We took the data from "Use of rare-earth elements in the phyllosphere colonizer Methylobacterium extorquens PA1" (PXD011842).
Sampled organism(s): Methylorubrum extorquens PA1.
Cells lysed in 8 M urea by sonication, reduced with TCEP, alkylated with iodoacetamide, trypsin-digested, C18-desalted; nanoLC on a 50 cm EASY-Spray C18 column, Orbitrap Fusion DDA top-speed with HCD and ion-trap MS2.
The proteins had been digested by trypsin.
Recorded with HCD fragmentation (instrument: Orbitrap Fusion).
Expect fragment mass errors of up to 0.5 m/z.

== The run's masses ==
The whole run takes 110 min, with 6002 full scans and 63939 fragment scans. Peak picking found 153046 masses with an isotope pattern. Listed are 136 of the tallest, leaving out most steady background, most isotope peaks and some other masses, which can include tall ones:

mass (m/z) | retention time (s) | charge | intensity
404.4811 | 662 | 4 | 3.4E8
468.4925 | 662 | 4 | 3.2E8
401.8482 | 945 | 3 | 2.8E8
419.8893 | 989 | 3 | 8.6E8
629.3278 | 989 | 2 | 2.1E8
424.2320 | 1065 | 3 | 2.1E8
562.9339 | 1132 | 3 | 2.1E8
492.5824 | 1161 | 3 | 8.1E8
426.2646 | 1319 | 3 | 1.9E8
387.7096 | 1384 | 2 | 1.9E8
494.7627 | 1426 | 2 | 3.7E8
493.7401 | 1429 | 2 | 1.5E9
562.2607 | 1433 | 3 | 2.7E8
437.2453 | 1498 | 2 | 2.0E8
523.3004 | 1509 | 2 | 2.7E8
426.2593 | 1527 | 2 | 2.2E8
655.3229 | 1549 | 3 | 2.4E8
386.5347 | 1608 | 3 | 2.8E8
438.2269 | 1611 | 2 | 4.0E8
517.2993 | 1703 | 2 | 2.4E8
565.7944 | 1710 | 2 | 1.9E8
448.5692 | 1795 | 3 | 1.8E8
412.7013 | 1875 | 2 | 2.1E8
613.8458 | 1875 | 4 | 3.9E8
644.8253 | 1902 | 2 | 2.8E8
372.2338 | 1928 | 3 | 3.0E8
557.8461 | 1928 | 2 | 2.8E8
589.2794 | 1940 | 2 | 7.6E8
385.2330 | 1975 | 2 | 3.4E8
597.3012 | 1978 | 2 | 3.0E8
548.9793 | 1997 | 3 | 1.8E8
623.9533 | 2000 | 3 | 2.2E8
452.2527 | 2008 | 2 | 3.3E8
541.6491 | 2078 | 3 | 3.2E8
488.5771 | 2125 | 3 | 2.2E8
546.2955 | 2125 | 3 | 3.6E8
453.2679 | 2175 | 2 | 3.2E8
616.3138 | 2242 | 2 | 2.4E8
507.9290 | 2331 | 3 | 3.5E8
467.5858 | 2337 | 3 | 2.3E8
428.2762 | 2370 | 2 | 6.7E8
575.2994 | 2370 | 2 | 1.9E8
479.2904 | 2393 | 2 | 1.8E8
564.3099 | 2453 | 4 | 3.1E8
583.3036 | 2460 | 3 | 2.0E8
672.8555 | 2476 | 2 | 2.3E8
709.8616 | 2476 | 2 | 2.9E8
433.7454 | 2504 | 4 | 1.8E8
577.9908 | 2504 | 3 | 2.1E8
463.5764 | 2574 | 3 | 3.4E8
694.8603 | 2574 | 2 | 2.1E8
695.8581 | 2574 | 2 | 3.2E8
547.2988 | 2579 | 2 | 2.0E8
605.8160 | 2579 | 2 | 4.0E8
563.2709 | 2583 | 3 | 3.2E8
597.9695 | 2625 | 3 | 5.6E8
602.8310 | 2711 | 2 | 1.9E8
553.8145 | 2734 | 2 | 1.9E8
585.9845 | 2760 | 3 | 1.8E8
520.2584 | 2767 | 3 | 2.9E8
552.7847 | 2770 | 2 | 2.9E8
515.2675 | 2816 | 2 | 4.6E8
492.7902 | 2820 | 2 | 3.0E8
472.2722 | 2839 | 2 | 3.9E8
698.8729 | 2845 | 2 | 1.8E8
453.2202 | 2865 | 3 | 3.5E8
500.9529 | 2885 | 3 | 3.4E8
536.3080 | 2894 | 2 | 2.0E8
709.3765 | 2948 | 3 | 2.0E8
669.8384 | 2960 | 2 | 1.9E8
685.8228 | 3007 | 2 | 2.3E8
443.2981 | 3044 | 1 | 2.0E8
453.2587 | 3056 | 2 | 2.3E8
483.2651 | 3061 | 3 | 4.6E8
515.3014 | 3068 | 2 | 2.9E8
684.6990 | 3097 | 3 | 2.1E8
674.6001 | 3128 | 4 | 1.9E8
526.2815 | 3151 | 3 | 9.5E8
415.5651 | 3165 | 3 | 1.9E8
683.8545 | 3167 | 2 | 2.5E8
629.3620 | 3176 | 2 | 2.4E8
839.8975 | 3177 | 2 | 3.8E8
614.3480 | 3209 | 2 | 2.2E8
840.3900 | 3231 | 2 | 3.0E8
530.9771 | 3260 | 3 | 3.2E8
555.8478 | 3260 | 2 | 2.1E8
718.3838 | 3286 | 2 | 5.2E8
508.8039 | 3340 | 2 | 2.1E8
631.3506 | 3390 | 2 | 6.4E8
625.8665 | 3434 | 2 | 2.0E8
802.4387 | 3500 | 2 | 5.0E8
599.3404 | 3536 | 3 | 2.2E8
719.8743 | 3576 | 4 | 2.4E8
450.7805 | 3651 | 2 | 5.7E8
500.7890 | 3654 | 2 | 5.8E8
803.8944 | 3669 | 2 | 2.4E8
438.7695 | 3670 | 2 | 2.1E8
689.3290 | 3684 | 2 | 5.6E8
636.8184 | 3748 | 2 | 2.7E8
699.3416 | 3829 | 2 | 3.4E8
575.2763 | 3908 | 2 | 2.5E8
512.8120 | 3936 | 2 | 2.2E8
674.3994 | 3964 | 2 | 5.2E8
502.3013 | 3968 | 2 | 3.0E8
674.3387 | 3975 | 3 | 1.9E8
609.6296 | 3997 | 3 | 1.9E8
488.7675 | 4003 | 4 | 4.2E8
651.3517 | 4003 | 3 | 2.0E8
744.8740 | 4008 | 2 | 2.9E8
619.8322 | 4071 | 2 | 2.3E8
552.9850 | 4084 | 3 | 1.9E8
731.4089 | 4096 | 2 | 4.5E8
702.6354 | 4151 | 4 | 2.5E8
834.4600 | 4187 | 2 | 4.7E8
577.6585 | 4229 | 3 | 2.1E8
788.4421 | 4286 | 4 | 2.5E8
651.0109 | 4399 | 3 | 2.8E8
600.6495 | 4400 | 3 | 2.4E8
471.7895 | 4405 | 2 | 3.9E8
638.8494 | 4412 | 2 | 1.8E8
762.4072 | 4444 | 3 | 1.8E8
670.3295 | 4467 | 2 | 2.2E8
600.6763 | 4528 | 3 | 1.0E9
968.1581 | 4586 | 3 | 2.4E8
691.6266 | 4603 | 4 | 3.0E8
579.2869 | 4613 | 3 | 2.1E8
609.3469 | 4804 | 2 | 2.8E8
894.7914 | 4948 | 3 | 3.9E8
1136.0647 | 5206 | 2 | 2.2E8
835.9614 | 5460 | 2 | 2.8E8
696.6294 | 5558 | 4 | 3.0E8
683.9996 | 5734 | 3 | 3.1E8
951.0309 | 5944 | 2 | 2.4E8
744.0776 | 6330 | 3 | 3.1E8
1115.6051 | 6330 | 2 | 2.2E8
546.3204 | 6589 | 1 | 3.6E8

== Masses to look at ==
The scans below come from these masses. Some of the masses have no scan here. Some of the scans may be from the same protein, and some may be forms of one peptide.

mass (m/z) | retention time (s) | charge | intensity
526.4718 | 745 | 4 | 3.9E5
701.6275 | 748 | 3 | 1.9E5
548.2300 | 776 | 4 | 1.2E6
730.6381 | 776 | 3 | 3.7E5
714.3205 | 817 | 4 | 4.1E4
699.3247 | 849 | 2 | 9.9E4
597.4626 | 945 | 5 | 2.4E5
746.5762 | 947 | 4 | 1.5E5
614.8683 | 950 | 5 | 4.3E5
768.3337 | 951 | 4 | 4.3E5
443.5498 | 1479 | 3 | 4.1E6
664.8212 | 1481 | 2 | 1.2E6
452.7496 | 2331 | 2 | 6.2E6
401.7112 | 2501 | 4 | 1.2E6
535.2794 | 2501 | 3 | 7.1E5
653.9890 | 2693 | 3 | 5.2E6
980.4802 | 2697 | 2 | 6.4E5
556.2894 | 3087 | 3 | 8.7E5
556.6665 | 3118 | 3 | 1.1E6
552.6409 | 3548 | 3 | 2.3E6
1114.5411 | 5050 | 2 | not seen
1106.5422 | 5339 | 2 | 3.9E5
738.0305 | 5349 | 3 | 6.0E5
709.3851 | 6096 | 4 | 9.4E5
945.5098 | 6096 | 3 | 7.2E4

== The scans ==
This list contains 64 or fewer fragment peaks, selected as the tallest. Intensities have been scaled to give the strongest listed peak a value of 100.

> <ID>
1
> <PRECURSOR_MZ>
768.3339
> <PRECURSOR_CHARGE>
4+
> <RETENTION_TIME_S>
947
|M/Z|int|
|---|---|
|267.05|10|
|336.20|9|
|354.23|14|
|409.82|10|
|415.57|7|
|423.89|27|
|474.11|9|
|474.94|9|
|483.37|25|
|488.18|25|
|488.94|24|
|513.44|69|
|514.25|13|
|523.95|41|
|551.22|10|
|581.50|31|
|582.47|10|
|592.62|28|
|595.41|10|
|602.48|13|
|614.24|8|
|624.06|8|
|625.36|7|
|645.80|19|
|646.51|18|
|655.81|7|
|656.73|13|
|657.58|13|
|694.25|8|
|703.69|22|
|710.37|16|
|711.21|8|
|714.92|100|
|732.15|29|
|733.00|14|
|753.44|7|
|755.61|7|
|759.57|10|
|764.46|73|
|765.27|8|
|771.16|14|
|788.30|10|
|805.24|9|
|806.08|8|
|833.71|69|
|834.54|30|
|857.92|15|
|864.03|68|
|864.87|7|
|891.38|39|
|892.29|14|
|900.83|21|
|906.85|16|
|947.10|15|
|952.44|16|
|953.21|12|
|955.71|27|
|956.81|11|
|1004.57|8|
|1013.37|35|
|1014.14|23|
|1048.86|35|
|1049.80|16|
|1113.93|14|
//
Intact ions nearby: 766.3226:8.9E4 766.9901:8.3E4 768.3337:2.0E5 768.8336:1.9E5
Possible peptides:
- SEHEPEHEADEDGAPQEQRQDAQGQPR - 0.99
Protein: GTPase Era (era, A0A1P8QUH7, Methylorubrum extorquens)
Interpreted peaks: y13 3+ 513.44; y14 2+ 805.24; y15 2+ 833.71; y17 2+ 955.71; y18 2+ 1013.37; y19 2+ 1048.86; y21 3+ 788.30; b3 354.23; b4 483.37; b7 2+ 423.89; b9 2+ 523.95; b10 2+ 581.50; b11 2+ 645.80; b13 2+ 732.15; y7-H2O 753.44; b3-H2O 336.20; b8 2+ or b13 3+ 488.18; y16 2+ or b24 3+ 891.38

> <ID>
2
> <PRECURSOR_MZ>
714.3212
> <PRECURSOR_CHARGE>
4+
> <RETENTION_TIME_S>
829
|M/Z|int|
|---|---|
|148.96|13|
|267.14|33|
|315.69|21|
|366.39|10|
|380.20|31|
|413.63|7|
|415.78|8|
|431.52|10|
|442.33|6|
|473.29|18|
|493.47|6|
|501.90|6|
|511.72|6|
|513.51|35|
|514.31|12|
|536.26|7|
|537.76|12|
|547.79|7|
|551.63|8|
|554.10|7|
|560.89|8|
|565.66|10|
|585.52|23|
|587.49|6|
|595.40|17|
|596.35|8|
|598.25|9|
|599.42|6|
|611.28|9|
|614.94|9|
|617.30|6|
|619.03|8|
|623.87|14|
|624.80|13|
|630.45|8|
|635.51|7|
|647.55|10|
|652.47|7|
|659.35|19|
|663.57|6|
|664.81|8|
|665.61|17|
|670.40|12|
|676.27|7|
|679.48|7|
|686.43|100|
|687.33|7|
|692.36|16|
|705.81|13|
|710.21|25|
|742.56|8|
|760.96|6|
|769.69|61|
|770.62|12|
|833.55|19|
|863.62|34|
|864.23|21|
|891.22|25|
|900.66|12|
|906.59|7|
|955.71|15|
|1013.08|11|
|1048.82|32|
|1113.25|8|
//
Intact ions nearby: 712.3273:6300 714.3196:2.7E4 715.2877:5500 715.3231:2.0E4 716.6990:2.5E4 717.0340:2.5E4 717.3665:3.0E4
Relative to scan 1, this peptide measures about 216.05 Da lighter. The peaks in common include that scan's y13 3+, y15 2+, y17 2+, y18 2+ and y19 2+. Moved by the same mass, divided by the ion's charge: that scan's b4 to 267.14 (b2 here), b7 2+ to 315.69 (b5 2+ here), b9 2+ to 415.78 (b7 2+ here), b10 2+ to 473.29 (b8 2+ here), b11 2+ to 537.76 (b9 2+ here).
Possible peptides:
- HEPEHEADEDGAPQEQRQDAQGQPR - 0.90
Protein: GTPase Era (era, A0A1P8QUH7, Methylorubrum extorquens)
Interpreted peaks: y5 585.52; y13 2+ 769.69; y13 3+ 513.51; y15 2+ 833.55; y16 2+ 891.22; y17 2+ 955.71; y18 2+ 1013.08; y19 2+ 1048.82; y20 2+ 1113.25; y20 3+ 742.56; y23 3+ 863.62; y24 3+ 906.59; b2 267.14; b5 630.45; b5 2+ 315.69; b6 2+ 380.20; b7 2+ 415.78; b8 2+ 473.29; b9 2+ 537.76; b10 2+ 595.40; b11 2+ 623.87; b12 2+ 659.35; b16 2+ 900.66

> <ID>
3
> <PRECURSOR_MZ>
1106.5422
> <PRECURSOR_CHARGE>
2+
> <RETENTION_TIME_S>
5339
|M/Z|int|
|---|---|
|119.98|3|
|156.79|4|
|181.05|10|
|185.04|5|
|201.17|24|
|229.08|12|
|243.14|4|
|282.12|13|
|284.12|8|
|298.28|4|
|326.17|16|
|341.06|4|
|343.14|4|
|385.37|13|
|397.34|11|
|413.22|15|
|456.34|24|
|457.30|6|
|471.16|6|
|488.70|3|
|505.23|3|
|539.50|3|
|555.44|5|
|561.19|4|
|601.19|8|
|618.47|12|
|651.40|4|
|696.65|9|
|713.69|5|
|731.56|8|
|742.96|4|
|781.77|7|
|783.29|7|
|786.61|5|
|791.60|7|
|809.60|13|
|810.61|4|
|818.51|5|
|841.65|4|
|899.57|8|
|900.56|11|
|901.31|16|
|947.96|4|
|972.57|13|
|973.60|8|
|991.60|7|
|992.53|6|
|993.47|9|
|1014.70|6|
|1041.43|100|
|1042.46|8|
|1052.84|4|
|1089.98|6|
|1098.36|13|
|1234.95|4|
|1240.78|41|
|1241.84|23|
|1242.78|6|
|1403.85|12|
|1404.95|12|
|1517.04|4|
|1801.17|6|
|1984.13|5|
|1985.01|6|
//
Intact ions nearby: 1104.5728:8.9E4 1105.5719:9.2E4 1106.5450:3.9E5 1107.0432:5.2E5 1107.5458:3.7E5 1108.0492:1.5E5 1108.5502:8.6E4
Possible peptides:
- MPPSPWLYPEDQISDAPLR - 0.99
Protein: GTPase Era (era, A0A1P8QUH7, Methylorubrum extorquens)
Interpreted peaks: y3 385.37; y4 456.34; y8 899.57; y9 1014.70; y11 1240.78; y12 1403.85; y13 1517.04; y15 2+ 900.56; y17 1984.13; y18 2+ 1041.43; b2 229.08; b3 326.17; b4 413.22; b6 696.65; b7 809.60; b8 972.57; b7-H2O 791.60; a2 201.17; a3 298.28; y4 13C 457.30; b7 13C 810.61; b8 13C 973.60; y11 13C 1241.84; y12 13C 1404.95; y17 13C 1985.01

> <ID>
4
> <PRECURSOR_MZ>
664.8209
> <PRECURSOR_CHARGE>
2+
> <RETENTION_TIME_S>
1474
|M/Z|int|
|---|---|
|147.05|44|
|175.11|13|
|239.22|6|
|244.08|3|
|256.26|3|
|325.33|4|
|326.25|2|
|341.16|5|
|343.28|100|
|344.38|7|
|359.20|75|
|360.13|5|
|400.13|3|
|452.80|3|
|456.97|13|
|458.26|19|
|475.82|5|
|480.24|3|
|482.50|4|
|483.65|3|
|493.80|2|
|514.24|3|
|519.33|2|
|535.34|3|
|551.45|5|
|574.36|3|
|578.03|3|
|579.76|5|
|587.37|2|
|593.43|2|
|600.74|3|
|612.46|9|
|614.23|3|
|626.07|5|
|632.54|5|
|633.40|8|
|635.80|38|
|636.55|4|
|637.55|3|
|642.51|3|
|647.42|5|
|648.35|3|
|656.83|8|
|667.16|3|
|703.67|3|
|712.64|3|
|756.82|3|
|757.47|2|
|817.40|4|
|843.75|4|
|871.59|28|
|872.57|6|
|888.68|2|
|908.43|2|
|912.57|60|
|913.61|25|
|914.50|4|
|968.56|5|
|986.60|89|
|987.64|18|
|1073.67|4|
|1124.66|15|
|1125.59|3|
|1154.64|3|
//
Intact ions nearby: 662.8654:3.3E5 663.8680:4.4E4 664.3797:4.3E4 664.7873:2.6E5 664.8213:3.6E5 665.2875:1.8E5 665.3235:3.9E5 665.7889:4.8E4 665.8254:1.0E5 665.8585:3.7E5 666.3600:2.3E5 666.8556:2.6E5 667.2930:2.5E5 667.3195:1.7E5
Possible peptides:
- VRENWADDPAR - 0.99
Protein: GTPase Era (era, A0A1P8QUH7, Methylorubrum extorquens)
Interpreted peaks: y1 175.11; y3 343.28; y4 458.26; y9 1073.67; b2 256.26; b7 871.59; b8 986.60; b10 1154.64; y3-H2O 325.33; b2-NH3 239.22; b4-NH3 482.50; b8-H2O 968.56; b7 13C 872.57; b8 13C 987.64

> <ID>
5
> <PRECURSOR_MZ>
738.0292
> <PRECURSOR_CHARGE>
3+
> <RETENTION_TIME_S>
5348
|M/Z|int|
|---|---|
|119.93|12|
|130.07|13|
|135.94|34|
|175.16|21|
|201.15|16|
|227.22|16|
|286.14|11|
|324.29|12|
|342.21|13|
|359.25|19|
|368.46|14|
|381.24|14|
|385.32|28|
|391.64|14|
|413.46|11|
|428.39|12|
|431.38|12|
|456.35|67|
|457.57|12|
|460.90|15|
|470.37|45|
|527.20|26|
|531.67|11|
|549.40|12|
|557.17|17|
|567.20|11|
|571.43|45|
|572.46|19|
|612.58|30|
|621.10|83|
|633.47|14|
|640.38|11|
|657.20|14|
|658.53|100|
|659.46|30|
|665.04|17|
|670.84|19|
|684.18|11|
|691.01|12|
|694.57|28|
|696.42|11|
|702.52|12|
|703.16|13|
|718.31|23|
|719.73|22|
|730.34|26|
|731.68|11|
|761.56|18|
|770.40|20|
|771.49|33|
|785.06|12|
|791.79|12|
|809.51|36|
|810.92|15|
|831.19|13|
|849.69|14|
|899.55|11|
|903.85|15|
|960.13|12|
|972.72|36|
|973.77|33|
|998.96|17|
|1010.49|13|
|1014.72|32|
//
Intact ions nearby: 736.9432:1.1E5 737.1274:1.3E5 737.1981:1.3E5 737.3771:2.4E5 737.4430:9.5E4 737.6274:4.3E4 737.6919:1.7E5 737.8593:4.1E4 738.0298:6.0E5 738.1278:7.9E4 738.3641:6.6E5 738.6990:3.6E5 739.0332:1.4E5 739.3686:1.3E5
The same neutral mass as scan 3, in a different charge state and at about the same time. Shared peaks include scan 3's b6, b7, b8, y3, y4, y8 and y9.
Possible peptides:
- MPPSPWLYPEDQISDAPLR - 0.99
Protein: GTPase Era (era, A0A1P8QUH7, Methylorubrum extorquens)
Interpreted peaks: y1 175.16; y3 385.32; y4 456.35; y5 571.43; y6 658.53; y7 771.49; y8 899.55; y9 1014.72; y11 2+ 621.10; y12 2+ 702.52; b6 696.42; b7 809.51; b8 972.72; a2 201.15; y6 13C 659.46

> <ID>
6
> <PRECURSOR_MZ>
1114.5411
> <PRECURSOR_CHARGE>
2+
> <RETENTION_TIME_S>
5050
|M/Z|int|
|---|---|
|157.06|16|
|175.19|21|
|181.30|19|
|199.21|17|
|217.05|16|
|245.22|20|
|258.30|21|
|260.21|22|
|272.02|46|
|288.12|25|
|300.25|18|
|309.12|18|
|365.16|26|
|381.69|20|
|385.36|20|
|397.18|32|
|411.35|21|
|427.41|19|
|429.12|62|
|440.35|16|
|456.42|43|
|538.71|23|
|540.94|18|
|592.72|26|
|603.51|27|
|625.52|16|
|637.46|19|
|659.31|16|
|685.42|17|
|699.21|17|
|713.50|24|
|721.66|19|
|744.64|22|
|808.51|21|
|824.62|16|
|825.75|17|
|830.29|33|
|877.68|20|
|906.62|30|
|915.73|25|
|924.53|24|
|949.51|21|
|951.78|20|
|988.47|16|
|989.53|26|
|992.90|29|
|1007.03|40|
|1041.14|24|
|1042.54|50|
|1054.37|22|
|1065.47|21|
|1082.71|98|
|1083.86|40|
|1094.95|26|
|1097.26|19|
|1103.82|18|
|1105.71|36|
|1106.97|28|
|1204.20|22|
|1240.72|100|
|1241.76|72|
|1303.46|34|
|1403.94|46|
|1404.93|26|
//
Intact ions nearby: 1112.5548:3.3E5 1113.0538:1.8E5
Relative to scan 3, this peptide measures about 16.00 Da heavier. Shared peaks include scan 3's y3, y4, y11, y12 and y18 2+. Moved by the same mass: scan 3's b2 to 245.22, b4 to 429.12, b8 to 988.47.
Possible peptides:
- M[Oxidation]PPSPWLYPEDQISDAPLR - 0.99
Protein: GTPase Era (era, A0A1P8QUH7, Methylorubrum extorquens)
Interpreted peaks: y1 175.19; y2 288.12; y3 385.36; y4 456.42; y11 1240.72; y12 1403.94; y17 2+ 992.90; y18 2+ 1041.14; b2 245.22; b4 429.12; b8 988.47; y1-H2O 157.06; b4-H2O 411.35; a2 217.05; parent-H2O 2+ 1105.71; y11 13C 1241.76; y12 13C 1404.93

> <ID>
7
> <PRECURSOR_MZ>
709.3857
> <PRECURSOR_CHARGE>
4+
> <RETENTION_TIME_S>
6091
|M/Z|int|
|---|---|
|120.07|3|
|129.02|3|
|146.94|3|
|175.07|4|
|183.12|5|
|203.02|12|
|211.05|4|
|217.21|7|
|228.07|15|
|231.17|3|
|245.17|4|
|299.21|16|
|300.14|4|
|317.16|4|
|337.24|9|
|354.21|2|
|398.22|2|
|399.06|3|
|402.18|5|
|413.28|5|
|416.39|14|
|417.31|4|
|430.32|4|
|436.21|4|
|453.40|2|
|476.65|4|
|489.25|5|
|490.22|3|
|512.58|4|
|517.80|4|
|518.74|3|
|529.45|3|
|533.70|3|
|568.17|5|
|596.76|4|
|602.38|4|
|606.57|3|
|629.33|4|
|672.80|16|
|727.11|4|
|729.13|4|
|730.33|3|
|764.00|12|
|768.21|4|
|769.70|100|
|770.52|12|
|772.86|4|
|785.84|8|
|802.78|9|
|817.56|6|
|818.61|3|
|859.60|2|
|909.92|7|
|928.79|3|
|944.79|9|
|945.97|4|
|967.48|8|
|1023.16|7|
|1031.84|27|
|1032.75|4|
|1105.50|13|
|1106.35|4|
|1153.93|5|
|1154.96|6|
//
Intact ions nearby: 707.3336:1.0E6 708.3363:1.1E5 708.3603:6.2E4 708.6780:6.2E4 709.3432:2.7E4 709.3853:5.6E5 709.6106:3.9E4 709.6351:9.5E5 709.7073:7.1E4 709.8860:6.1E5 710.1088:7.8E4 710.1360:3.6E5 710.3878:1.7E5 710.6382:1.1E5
Possible peptides:
- LNAMVPFEDTFLISALKGDGIADLRK - 0.99
Protein: GTPase Era (era, A0A1P8QUH7, Methylorubrum extorquens)
Interpreted peaks: y3 416.39; y5 602.38; y9 944.79; y13 2+ 672.80; y14 2+ 729.13; y15 2+ 785.84; y18 2+ 967.48; y19 2+ 1031.84; y20 2+ 1105.50; y21 2+ 1153.93; y21 3+ 769.70; y22 3+ 802.78; b2 228.07; b3 299.21; b4 430.32; b5 529.45; b4-NH3 413.28; imm F 120.07; y3 13C 417.31

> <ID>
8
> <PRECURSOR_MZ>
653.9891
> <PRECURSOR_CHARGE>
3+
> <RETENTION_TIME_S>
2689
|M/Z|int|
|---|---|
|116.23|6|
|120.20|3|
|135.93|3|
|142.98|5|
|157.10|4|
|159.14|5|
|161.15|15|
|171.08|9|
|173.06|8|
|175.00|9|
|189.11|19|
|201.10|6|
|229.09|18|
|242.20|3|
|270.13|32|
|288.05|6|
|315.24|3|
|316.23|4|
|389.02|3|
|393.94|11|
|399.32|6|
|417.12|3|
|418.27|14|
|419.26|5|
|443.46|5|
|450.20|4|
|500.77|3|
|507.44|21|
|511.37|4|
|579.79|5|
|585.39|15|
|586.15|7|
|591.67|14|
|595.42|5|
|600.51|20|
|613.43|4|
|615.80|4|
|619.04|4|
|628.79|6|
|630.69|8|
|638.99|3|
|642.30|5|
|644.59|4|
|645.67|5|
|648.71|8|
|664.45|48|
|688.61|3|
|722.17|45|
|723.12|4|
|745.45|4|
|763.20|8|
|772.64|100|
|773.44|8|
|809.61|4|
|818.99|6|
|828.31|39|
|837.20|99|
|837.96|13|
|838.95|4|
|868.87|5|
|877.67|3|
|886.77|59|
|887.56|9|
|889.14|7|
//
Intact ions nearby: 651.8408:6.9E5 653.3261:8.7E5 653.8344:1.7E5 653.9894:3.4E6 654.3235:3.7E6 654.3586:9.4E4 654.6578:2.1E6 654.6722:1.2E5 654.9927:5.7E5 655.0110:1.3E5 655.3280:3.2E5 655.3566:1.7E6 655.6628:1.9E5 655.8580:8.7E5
Possible peptides:
- STVETDQWQVRPDGSVR - 0.99
Protein: GTPase Era (era, A0A1P8QUH7, Methylorubrum extorquens)
Interpreted peaks: y1 175.00; y4 418.27; y7 2+ 393.94; y9 2+ 507.44; y10 2+ 600.51; y11 2+ 664.45; y12 2+ 722.17; y13 2+ 772.64; y14 2+ 837.20; y15 2+ 886.77; b2 189.11; b3 288.05; b4 417.12; y1-H2O 157.10; b2-H2O 171.08; b3-H2O 270.13; a2 161.15; y15 3+ or y10-H2O 2+ 591.67; imm W 159.14; y4 13C 419.26

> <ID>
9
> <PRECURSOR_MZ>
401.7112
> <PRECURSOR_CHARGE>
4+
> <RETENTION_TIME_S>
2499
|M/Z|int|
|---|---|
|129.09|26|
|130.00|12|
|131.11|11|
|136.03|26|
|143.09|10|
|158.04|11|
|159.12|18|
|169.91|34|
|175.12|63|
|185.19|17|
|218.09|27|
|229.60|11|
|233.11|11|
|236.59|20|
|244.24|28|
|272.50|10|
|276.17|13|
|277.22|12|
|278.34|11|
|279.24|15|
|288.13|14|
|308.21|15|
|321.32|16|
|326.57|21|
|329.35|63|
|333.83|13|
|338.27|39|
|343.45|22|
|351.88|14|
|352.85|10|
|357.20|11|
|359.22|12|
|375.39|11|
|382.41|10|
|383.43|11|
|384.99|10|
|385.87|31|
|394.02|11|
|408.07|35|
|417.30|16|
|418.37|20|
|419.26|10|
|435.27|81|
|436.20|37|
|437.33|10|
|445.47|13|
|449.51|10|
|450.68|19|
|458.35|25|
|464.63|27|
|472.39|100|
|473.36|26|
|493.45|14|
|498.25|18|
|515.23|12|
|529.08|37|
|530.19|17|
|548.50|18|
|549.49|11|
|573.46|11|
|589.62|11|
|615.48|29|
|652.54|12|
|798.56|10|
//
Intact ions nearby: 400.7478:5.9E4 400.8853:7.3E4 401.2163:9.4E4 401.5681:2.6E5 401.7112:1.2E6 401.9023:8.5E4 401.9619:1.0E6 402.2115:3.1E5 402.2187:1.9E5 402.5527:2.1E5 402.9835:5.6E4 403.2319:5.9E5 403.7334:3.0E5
Possible peptides:
- IYDRLHEELPYR - 0.99
Protein: GTPase Era (era, A0A1P8QUH7, Methylorubrum extorquens)
Interpreted peaks: y1 175.12; y2 338.27; y2 2+ 169.91; y3 435.27; y7 2+ 472.39; b6 798.56; b7 2+ 464.63; y8 2+ or b8 2+ 529.08; y4 or b4 548.50; imm Y 136.03

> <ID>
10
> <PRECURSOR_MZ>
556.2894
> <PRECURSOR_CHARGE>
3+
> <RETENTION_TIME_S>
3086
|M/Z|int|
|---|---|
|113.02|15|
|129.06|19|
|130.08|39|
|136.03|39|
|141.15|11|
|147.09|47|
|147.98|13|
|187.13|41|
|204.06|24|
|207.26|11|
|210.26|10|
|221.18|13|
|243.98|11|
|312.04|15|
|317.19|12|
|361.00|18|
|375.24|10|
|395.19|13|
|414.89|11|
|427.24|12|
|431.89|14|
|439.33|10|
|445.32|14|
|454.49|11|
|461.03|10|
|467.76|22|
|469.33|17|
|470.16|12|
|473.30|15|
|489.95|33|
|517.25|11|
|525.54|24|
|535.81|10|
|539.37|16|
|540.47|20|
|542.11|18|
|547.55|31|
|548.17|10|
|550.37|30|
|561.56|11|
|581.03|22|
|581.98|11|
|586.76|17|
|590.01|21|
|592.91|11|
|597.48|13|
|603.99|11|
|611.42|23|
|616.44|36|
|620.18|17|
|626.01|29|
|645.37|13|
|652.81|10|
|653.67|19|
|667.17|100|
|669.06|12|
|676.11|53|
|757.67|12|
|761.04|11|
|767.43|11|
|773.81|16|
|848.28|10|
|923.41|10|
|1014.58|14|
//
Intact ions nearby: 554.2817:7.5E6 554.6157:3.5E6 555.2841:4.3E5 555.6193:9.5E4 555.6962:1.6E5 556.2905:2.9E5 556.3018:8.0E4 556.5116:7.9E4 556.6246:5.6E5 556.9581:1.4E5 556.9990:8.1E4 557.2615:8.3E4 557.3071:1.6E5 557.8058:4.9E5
Possible peptides:
- KPEGAWTHAVTATLGQ - 0.95
Protein: Thiamine pyrimidine synthase (KEC54_09865, A0AAX3WJU3, Methylorubrum extorquens)
Interpreted peaks: y1 147.09; y2 204.06; y3 317.19; y11 2+ 592.91; b8 2+ 454.49; b9 2+ 489.95; b10 2+ 539.37; b11 2+ 590.01; b13 2+ 676.11; y1-H2O 129.06; b4-NH3 395.19; b12-H2O 2+ 616.44; b15 2+ or y15-H2O 2+ 761.04; parent-H2O 3+ 550.37

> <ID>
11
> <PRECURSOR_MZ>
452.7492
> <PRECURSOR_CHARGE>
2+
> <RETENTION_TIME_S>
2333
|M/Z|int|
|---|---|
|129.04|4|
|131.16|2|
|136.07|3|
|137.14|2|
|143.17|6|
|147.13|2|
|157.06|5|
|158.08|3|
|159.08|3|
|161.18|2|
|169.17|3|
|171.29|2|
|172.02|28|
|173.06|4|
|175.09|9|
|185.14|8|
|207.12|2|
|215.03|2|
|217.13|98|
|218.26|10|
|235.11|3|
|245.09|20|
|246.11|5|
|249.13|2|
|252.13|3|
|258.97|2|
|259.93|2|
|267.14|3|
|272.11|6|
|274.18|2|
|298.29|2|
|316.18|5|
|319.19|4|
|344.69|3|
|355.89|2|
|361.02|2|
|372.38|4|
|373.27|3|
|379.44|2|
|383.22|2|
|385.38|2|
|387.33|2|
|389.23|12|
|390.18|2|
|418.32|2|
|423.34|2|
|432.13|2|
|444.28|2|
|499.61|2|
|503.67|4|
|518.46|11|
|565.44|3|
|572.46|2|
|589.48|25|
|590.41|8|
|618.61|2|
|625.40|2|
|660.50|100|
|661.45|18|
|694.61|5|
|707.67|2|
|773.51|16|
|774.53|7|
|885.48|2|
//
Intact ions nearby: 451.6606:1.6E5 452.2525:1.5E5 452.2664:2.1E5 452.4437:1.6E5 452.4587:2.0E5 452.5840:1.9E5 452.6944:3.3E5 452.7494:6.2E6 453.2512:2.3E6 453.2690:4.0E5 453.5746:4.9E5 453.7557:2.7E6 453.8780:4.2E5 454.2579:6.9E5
Possible peptides:
- MLAAEITR - 0.99
Protein: GTPase Era (era, A0A1P8QUH7, Methylorubrum extorquens)
Interpreted peaks: y1 175.09; y3 389.23; y4 518.46; y5 589.48; y6 660.50; y7 773.51; b2 245.09; b3 316.18; y1-H2O 157.06; y3-NH3 372.38; a2 217.13; y3 13C 390.18; y5 13C 590.41; y6 13C 661.45; y7 13C 774.53

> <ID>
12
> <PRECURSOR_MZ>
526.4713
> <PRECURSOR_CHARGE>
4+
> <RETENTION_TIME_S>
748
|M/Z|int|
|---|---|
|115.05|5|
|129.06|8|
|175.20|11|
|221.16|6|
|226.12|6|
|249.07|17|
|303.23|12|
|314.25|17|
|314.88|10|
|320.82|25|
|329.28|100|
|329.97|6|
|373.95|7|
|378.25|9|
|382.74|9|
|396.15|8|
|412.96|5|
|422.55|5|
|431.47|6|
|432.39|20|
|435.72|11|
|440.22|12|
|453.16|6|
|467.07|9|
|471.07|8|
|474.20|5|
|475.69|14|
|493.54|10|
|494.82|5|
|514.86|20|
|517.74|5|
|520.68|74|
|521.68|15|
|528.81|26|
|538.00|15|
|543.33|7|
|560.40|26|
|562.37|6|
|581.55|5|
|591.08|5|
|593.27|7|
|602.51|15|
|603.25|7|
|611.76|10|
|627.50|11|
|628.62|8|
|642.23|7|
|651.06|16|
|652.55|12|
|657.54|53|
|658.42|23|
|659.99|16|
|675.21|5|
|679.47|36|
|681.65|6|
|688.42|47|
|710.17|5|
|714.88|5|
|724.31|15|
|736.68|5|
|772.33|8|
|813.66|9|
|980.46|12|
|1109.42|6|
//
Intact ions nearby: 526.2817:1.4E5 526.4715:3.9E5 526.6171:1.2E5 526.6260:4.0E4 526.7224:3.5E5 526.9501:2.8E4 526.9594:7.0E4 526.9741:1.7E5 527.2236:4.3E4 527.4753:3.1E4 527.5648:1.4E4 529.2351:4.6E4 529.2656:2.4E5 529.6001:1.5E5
Possible peptides:
- EHEPEHEADEDGAPQEQR - 0.99
Protein: GTPase Era (era, A0A1P8QUH7, Methylorubrum extorquens)
Interpreted peaks: y1 175.20; y2 303.23; y3 432.39; y4 560.40; y5 657.54; y5 2+ 329.28; y13 3+ 494.82; b3 396.15; b4 493.54; b10 2+ 602.51; b11 2+ 659.99; b12 2+ 688.42; b14 2+ 772.33; y4-NH3 543.33; b2-H2O 249.07; b3-H2O 378.25; b9-H2O 2+ 528.81; b11-H2O 2+ 651.06; b12-H2O 2+ 679.47; b13-H2O 2+ 714.88; b9 2+ or y14 3+ 538.00; y5 13C 658.42

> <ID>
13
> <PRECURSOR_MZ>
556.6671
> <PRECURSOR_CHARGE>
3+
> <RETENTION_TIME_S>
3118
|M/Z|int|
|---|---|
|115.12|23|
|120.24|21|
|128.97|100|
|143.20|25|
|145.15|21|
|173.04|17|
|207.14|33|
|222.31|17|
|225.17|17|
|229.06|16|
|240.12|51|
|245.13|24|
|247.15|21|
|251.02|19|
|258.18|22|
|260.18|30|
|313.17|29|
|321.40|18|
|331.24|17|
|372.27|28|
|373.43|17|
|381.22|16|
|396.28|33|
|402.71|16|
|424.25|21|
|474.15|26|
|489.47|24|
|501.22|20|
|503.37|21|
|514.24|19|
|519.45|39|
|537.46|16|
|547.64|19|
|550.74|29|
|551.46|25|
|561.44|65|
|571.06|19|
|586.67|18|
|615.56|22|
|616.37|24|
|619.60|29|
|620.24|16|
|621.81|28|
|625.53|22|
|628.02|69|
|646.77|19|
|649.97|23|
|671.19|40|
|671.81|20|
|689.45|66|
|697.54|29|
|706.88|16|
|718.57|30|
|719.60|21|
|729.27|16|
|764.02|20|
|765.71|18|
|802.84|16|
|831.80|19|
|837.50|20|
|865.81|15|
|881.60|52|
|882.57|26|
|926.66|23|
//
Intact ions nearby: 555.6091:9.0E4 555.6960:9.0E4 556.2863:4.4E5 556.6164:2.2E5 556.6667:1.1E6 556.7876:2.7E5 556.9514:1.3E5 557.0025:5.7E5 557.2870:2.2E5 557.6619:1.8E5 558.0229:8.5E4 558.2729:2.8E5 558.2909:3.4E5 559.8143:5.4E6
Possible peptides:
- EKGVPLVNIAQPFKK - 0.98
Protein: Thiamine pyrimidine synthase (KEC54_09865, A0AAX3WJU3, Methylorubrum extorquens)
Interpreted peaks: y4 519.45; y6 718.57; y11 2+ 628.02; b2 258.18; b8 837.50; b2-H2O 240.12; b4-H2O 396.28; parent-H2O 3+ 550.74; imm F 120.24

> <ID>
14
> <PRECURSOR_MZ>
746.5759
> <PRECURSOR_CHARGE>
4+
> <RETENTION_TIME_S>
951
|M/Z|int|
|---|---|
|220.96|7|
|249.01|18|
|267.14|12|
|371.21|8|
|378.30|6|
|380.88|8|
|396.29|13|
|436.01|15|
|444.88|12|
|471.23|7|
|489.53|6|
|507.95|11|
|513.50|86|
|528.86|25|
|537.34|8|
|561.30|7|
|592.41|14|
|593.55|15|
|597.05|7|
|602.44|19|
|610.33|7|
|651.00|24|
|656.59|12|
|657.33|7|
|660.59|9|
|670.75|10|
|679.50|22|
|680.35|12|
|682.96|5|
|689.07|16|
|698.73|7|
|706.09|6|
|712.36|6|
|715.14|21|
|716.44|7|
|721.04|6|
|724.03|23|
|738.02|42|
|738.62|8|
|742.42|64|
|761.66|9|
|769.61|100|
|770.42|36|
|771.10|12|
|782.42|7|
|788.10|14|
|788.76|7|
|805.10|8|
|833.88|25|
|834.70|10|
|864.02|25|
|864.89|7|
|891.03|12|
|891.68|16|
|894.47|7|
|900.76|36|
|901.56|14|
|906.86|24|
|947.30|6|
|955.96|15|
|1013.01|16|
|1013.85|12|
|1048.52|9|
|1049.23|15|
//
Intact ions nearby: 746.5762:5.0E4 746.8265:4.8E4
Relative to scan 1, this peptide measures about 87.03 Da lighter. Shared peaks include scan 1's y13 3+, y14 2+, y15 2+, y18 2+ and y19 2+. Moved by the same mass, divided by the ion's charge: that scan's b3 to 267.14 (b2 here), b4 to 396.29 (b3 here), b11 2+ to 602.44 (b10 2+ here).
Possible peptides:
- EHEPEHEADEDGAPQEQRQDAQGQPR - 0.99
Protein: GTPase Era (era, A0A1P8QUH7, Methylorubrum extorquens)
Interpreted peaks: y10 2+ 592.41; y12 2+ 721.04; y13 2+ 769.61; y13 3+ 513.50; y14 2+ 805.10; y15 2+ 833.88; y16 2+ 891.03; y18 2+ 1013.01; y19 2+ 1048.52; b2 267.14; b3 396.29; b7 2+ 444.88; b10 2+ 602.44; b13 2+ 724.03; b16 2+ 900.76; b2-H2O 249.01

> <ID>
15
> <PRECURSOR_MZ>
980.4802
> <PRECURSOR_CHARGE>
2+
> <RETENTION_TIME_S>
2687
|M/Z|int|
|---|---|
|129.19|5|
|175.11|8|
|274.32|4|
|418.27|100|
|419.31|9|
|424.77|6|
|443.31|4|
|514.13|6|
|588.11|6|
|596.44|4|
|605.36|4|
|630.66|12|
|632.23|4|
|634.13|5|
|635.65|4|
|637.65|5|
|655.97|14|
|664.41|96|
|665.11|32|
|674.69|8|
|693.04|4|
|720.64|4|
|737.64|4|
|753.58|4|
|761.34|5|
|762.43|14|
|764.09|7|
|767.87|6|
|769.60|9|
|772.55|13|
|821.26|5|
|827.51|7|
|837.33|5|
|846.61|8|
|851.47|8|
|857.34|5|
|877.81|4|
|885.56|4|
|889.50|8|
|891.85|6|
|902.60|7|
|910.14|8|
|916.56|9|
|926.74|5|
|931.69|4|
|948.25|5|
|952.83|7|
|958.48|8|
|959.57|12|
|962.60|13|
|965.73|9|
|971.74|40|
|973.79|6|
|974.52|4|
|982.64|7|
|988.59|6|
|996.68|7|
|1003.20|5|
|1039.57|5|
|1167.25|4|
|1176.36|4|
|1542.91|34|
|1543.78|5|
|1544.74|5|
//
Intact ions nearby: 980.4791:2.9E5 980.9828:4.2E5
The same neutral mass as scan 8, in a different charge state and at about the same time. Shared peaks include scan 8's y1, y4, y11 2+ and y13 2+.
Possible peptides:
- STVETDQWQVRPDGSVR - 0.99
Protein: GTPase Era (era, A0A1P8QUH7, Methylorubrum extorquens)
Interpreted peaks: y1 175.11; y2 274.32; y4 418.27; y6 630.66; y8 885.56; y8 2+ 443.31; y11 2+ 664.41; y13 2+ 772.55; b7 761.34; b13 1542.91; y7-NH3 769.60; y9-NH3 996.68; a6 605.36; parent-H2O 2+ 971.74; y4 13C 419.31

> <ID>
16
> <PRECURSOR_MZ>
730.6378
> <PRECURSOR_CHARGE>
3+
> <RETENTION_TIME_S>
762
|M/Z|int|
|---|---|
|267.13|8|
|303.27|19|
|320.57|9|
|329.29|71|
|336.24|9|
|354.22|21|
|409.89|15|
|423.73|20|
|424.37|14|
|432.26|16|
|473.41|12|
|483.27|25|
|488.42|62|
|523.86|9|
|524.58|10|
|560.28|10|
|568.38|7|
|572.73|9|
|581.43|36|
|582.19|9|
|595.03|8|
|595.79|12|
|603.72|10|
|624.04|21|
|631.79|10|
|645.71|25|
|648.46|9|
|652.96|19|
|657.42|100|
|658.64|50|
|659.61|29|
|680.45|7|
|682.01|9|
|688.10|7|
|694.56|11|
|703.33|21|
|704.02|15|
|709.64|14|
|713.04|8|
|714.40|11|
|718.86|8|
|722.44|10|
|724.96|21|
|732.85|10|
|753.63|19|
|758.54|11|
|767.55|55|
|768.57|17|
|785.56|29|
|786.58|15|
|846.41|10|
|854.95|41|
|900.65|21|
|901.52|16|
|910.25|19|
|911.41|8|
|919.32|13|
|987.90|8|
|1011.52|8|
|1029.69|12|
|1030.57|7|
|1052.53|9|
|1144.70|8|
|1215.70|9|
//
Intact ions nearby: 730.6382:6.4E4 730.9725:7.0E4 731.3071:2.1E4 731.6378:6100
Relative to scan 12, this peptide measures about 87.04 Da heavier. Recurring here: scan 12's y2, y3, y4, y5 and y5 2+. Shifted by that mass, divided by the ion's charge: that scan's b3 to 483.27 (b4 here), b11 2+ to 703.33 (b12 2+ here).
Possible peptides:
- SEHEPEHEADEDGAPQEQR - 0.99
Protein: GTPase Era (era, A0A1P8QUH7, Methylorubrum extorquens)
Interpreted peaks: y2 303.27; y3 432.26; y4 560.28; y5 657.42; y5 2+ 329.29; y7 785.56; y10 1144.70; y11 1215.70; y17 2+ 987.90; b3 354.22; b4 483.27; b7 846.41; b7 2+ 423.73; b9 2+ 523.86; b10 2+ 581.43; b12 2+ 703.33; b14 2+ 767.55; b3-H2O 336.24; b12-H2O 2+ 694.56; b14-H2O 2+ 758.54; b8 2+ or b13 3+ 488.42; parent-H2O 3+ 724.96; y7 13C 786.58

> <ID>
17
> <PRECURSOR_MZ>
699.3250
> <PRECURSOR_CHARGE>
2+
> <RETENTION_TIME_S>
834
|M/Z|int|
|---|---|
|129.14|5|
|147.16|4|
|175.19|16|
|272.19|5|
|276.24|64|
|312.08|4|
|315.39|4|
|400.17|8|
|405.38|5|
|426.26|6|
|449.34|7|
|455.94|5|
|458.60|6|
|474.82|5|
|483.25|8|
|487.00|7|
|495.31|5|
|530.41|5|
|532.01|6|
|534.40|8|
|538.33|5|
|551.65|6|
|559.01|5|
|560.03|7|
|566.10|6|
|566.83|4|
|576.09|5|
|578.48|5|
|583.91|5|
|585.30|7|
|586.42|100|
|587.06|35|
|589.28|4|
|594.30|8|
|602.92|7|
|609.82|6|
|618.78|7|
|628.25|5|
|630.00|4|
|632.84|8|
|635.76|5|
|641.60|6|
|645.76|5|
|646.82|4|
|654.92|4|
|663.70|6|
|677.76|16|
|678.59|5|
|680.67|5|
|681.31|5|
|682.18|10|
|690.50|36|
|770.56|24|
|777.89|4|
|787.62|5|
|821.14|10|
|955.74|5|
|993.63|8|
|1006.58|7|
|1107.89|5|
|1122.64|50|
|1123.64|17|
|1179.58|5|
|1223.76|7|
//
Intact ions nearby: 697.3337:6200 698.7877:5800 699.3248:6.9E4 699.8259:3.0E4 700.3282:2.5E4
Possible peptides:
- [Gln->pyro-Glu]-QDAQGQPREETR - 0.99
Protein: GTPase Era (era, A0A1P8QUH7, Methylorubrum extorquens)
Interpreted peaks: y1 175.19; y2 276.24; y3 405.38; y4 534.40; y6 787.62; y8 2+ 487.00; y10 2+ 586.42; b4 426.26; b5 483.25; b9 993.63; b10 1122.64; b11 1223.76; y6-NH3 770.56; b6-NH3 594.30; b10 13C 1123.64

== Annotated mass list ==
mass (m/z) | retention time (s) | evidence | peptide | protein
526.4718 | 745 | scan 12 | EHEPEHEADEDGAPQEQR | era
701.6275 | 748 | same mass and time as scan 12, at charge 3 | EHEPEHEADEDGAPQEQR | era
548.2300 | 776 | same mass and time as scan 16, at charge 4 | SEHEPEHEADEDGAPQEQR | era
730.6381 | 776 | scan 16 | SEHEPEHEADEDGAPQEQR | era
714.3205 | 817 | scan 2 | HEPEHEADEDGAPQEQRQDAQGQPR | era
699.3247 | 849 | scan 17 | [Gln->pyro-Glu]-QDAQGQPREETR | era
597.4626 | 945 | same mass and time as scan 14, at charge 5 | EHEPEHEADEDGAPQEQRQDAQGQPR | era
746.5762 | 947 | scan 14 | EHEPEHEADEDGAPQEQRQDAQGQPR | era
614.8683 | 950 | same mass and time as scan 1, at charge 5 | SEHEPEHEADEDGAPQEQRQDAQGQPR | era
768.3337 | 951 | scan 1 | SEHEPEHEADEDGAPQEQRQDAQGQPR | era
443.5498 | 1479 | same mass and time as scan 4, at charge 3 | VRENWADDPAR | era
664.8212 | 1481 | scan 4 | VRENWADDPAR | era
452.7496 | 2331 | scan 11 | MLAAEITR | era
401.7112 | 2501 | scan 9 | IYDRLHEELPYR | era
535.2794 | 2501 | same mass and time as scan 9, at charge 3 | IYDRLHEELPYR | era
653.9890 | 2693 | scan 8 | STVETDQWQVRPDGSVR | era
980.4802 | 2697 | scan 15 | STVETDQWQVRPDGSVR | era
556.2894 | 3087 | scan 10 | KPEGAWTHAVTATLGQ | Thiamine pyrimidine synthase (A0AAX3WJU3)
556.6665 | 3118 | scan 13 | EKGVPLVNIAQPFKK | Thiamine pyrimidine synthase (A0AAX3WJU3)
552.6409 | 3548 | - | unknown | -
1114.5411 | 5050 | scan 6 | M[Oxidation]PPSPWLYPEDQISDAPLR | era
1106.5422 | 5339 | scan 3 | MPPSPWLYPEDQISDAPLR | era
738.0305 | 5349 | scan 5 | MPPSPWLYPEDQISDAPLR | era
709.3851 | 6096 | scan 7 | LNAMVPFEDTFLISALKGDGIADLRK | era
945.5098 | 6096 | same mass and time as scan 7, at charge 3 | LNAMVPFEDTFLISALKGDGIADLRK | era

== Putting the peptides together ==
- Scans 1, 2, 3, 4, 5, 6, 7, 8, 9, 11, 12, 14, 15, 16 and 17: 12 peptides of GTPase Era (era, A0A1P8QUH7, Methylorubrum extorquens). These scans cover residues 2-32, 166-191, 197-223, 226-254 and 305-315 of its 326 residues.
- Scans 10 and 13: 2 peptides of Thiamine pyrimidine synthase (KEC54_09865, A0AAX3WJU3, Methylorubrum extorquens). These scans cover residues 91-105 and 314-329 of its 329 residues.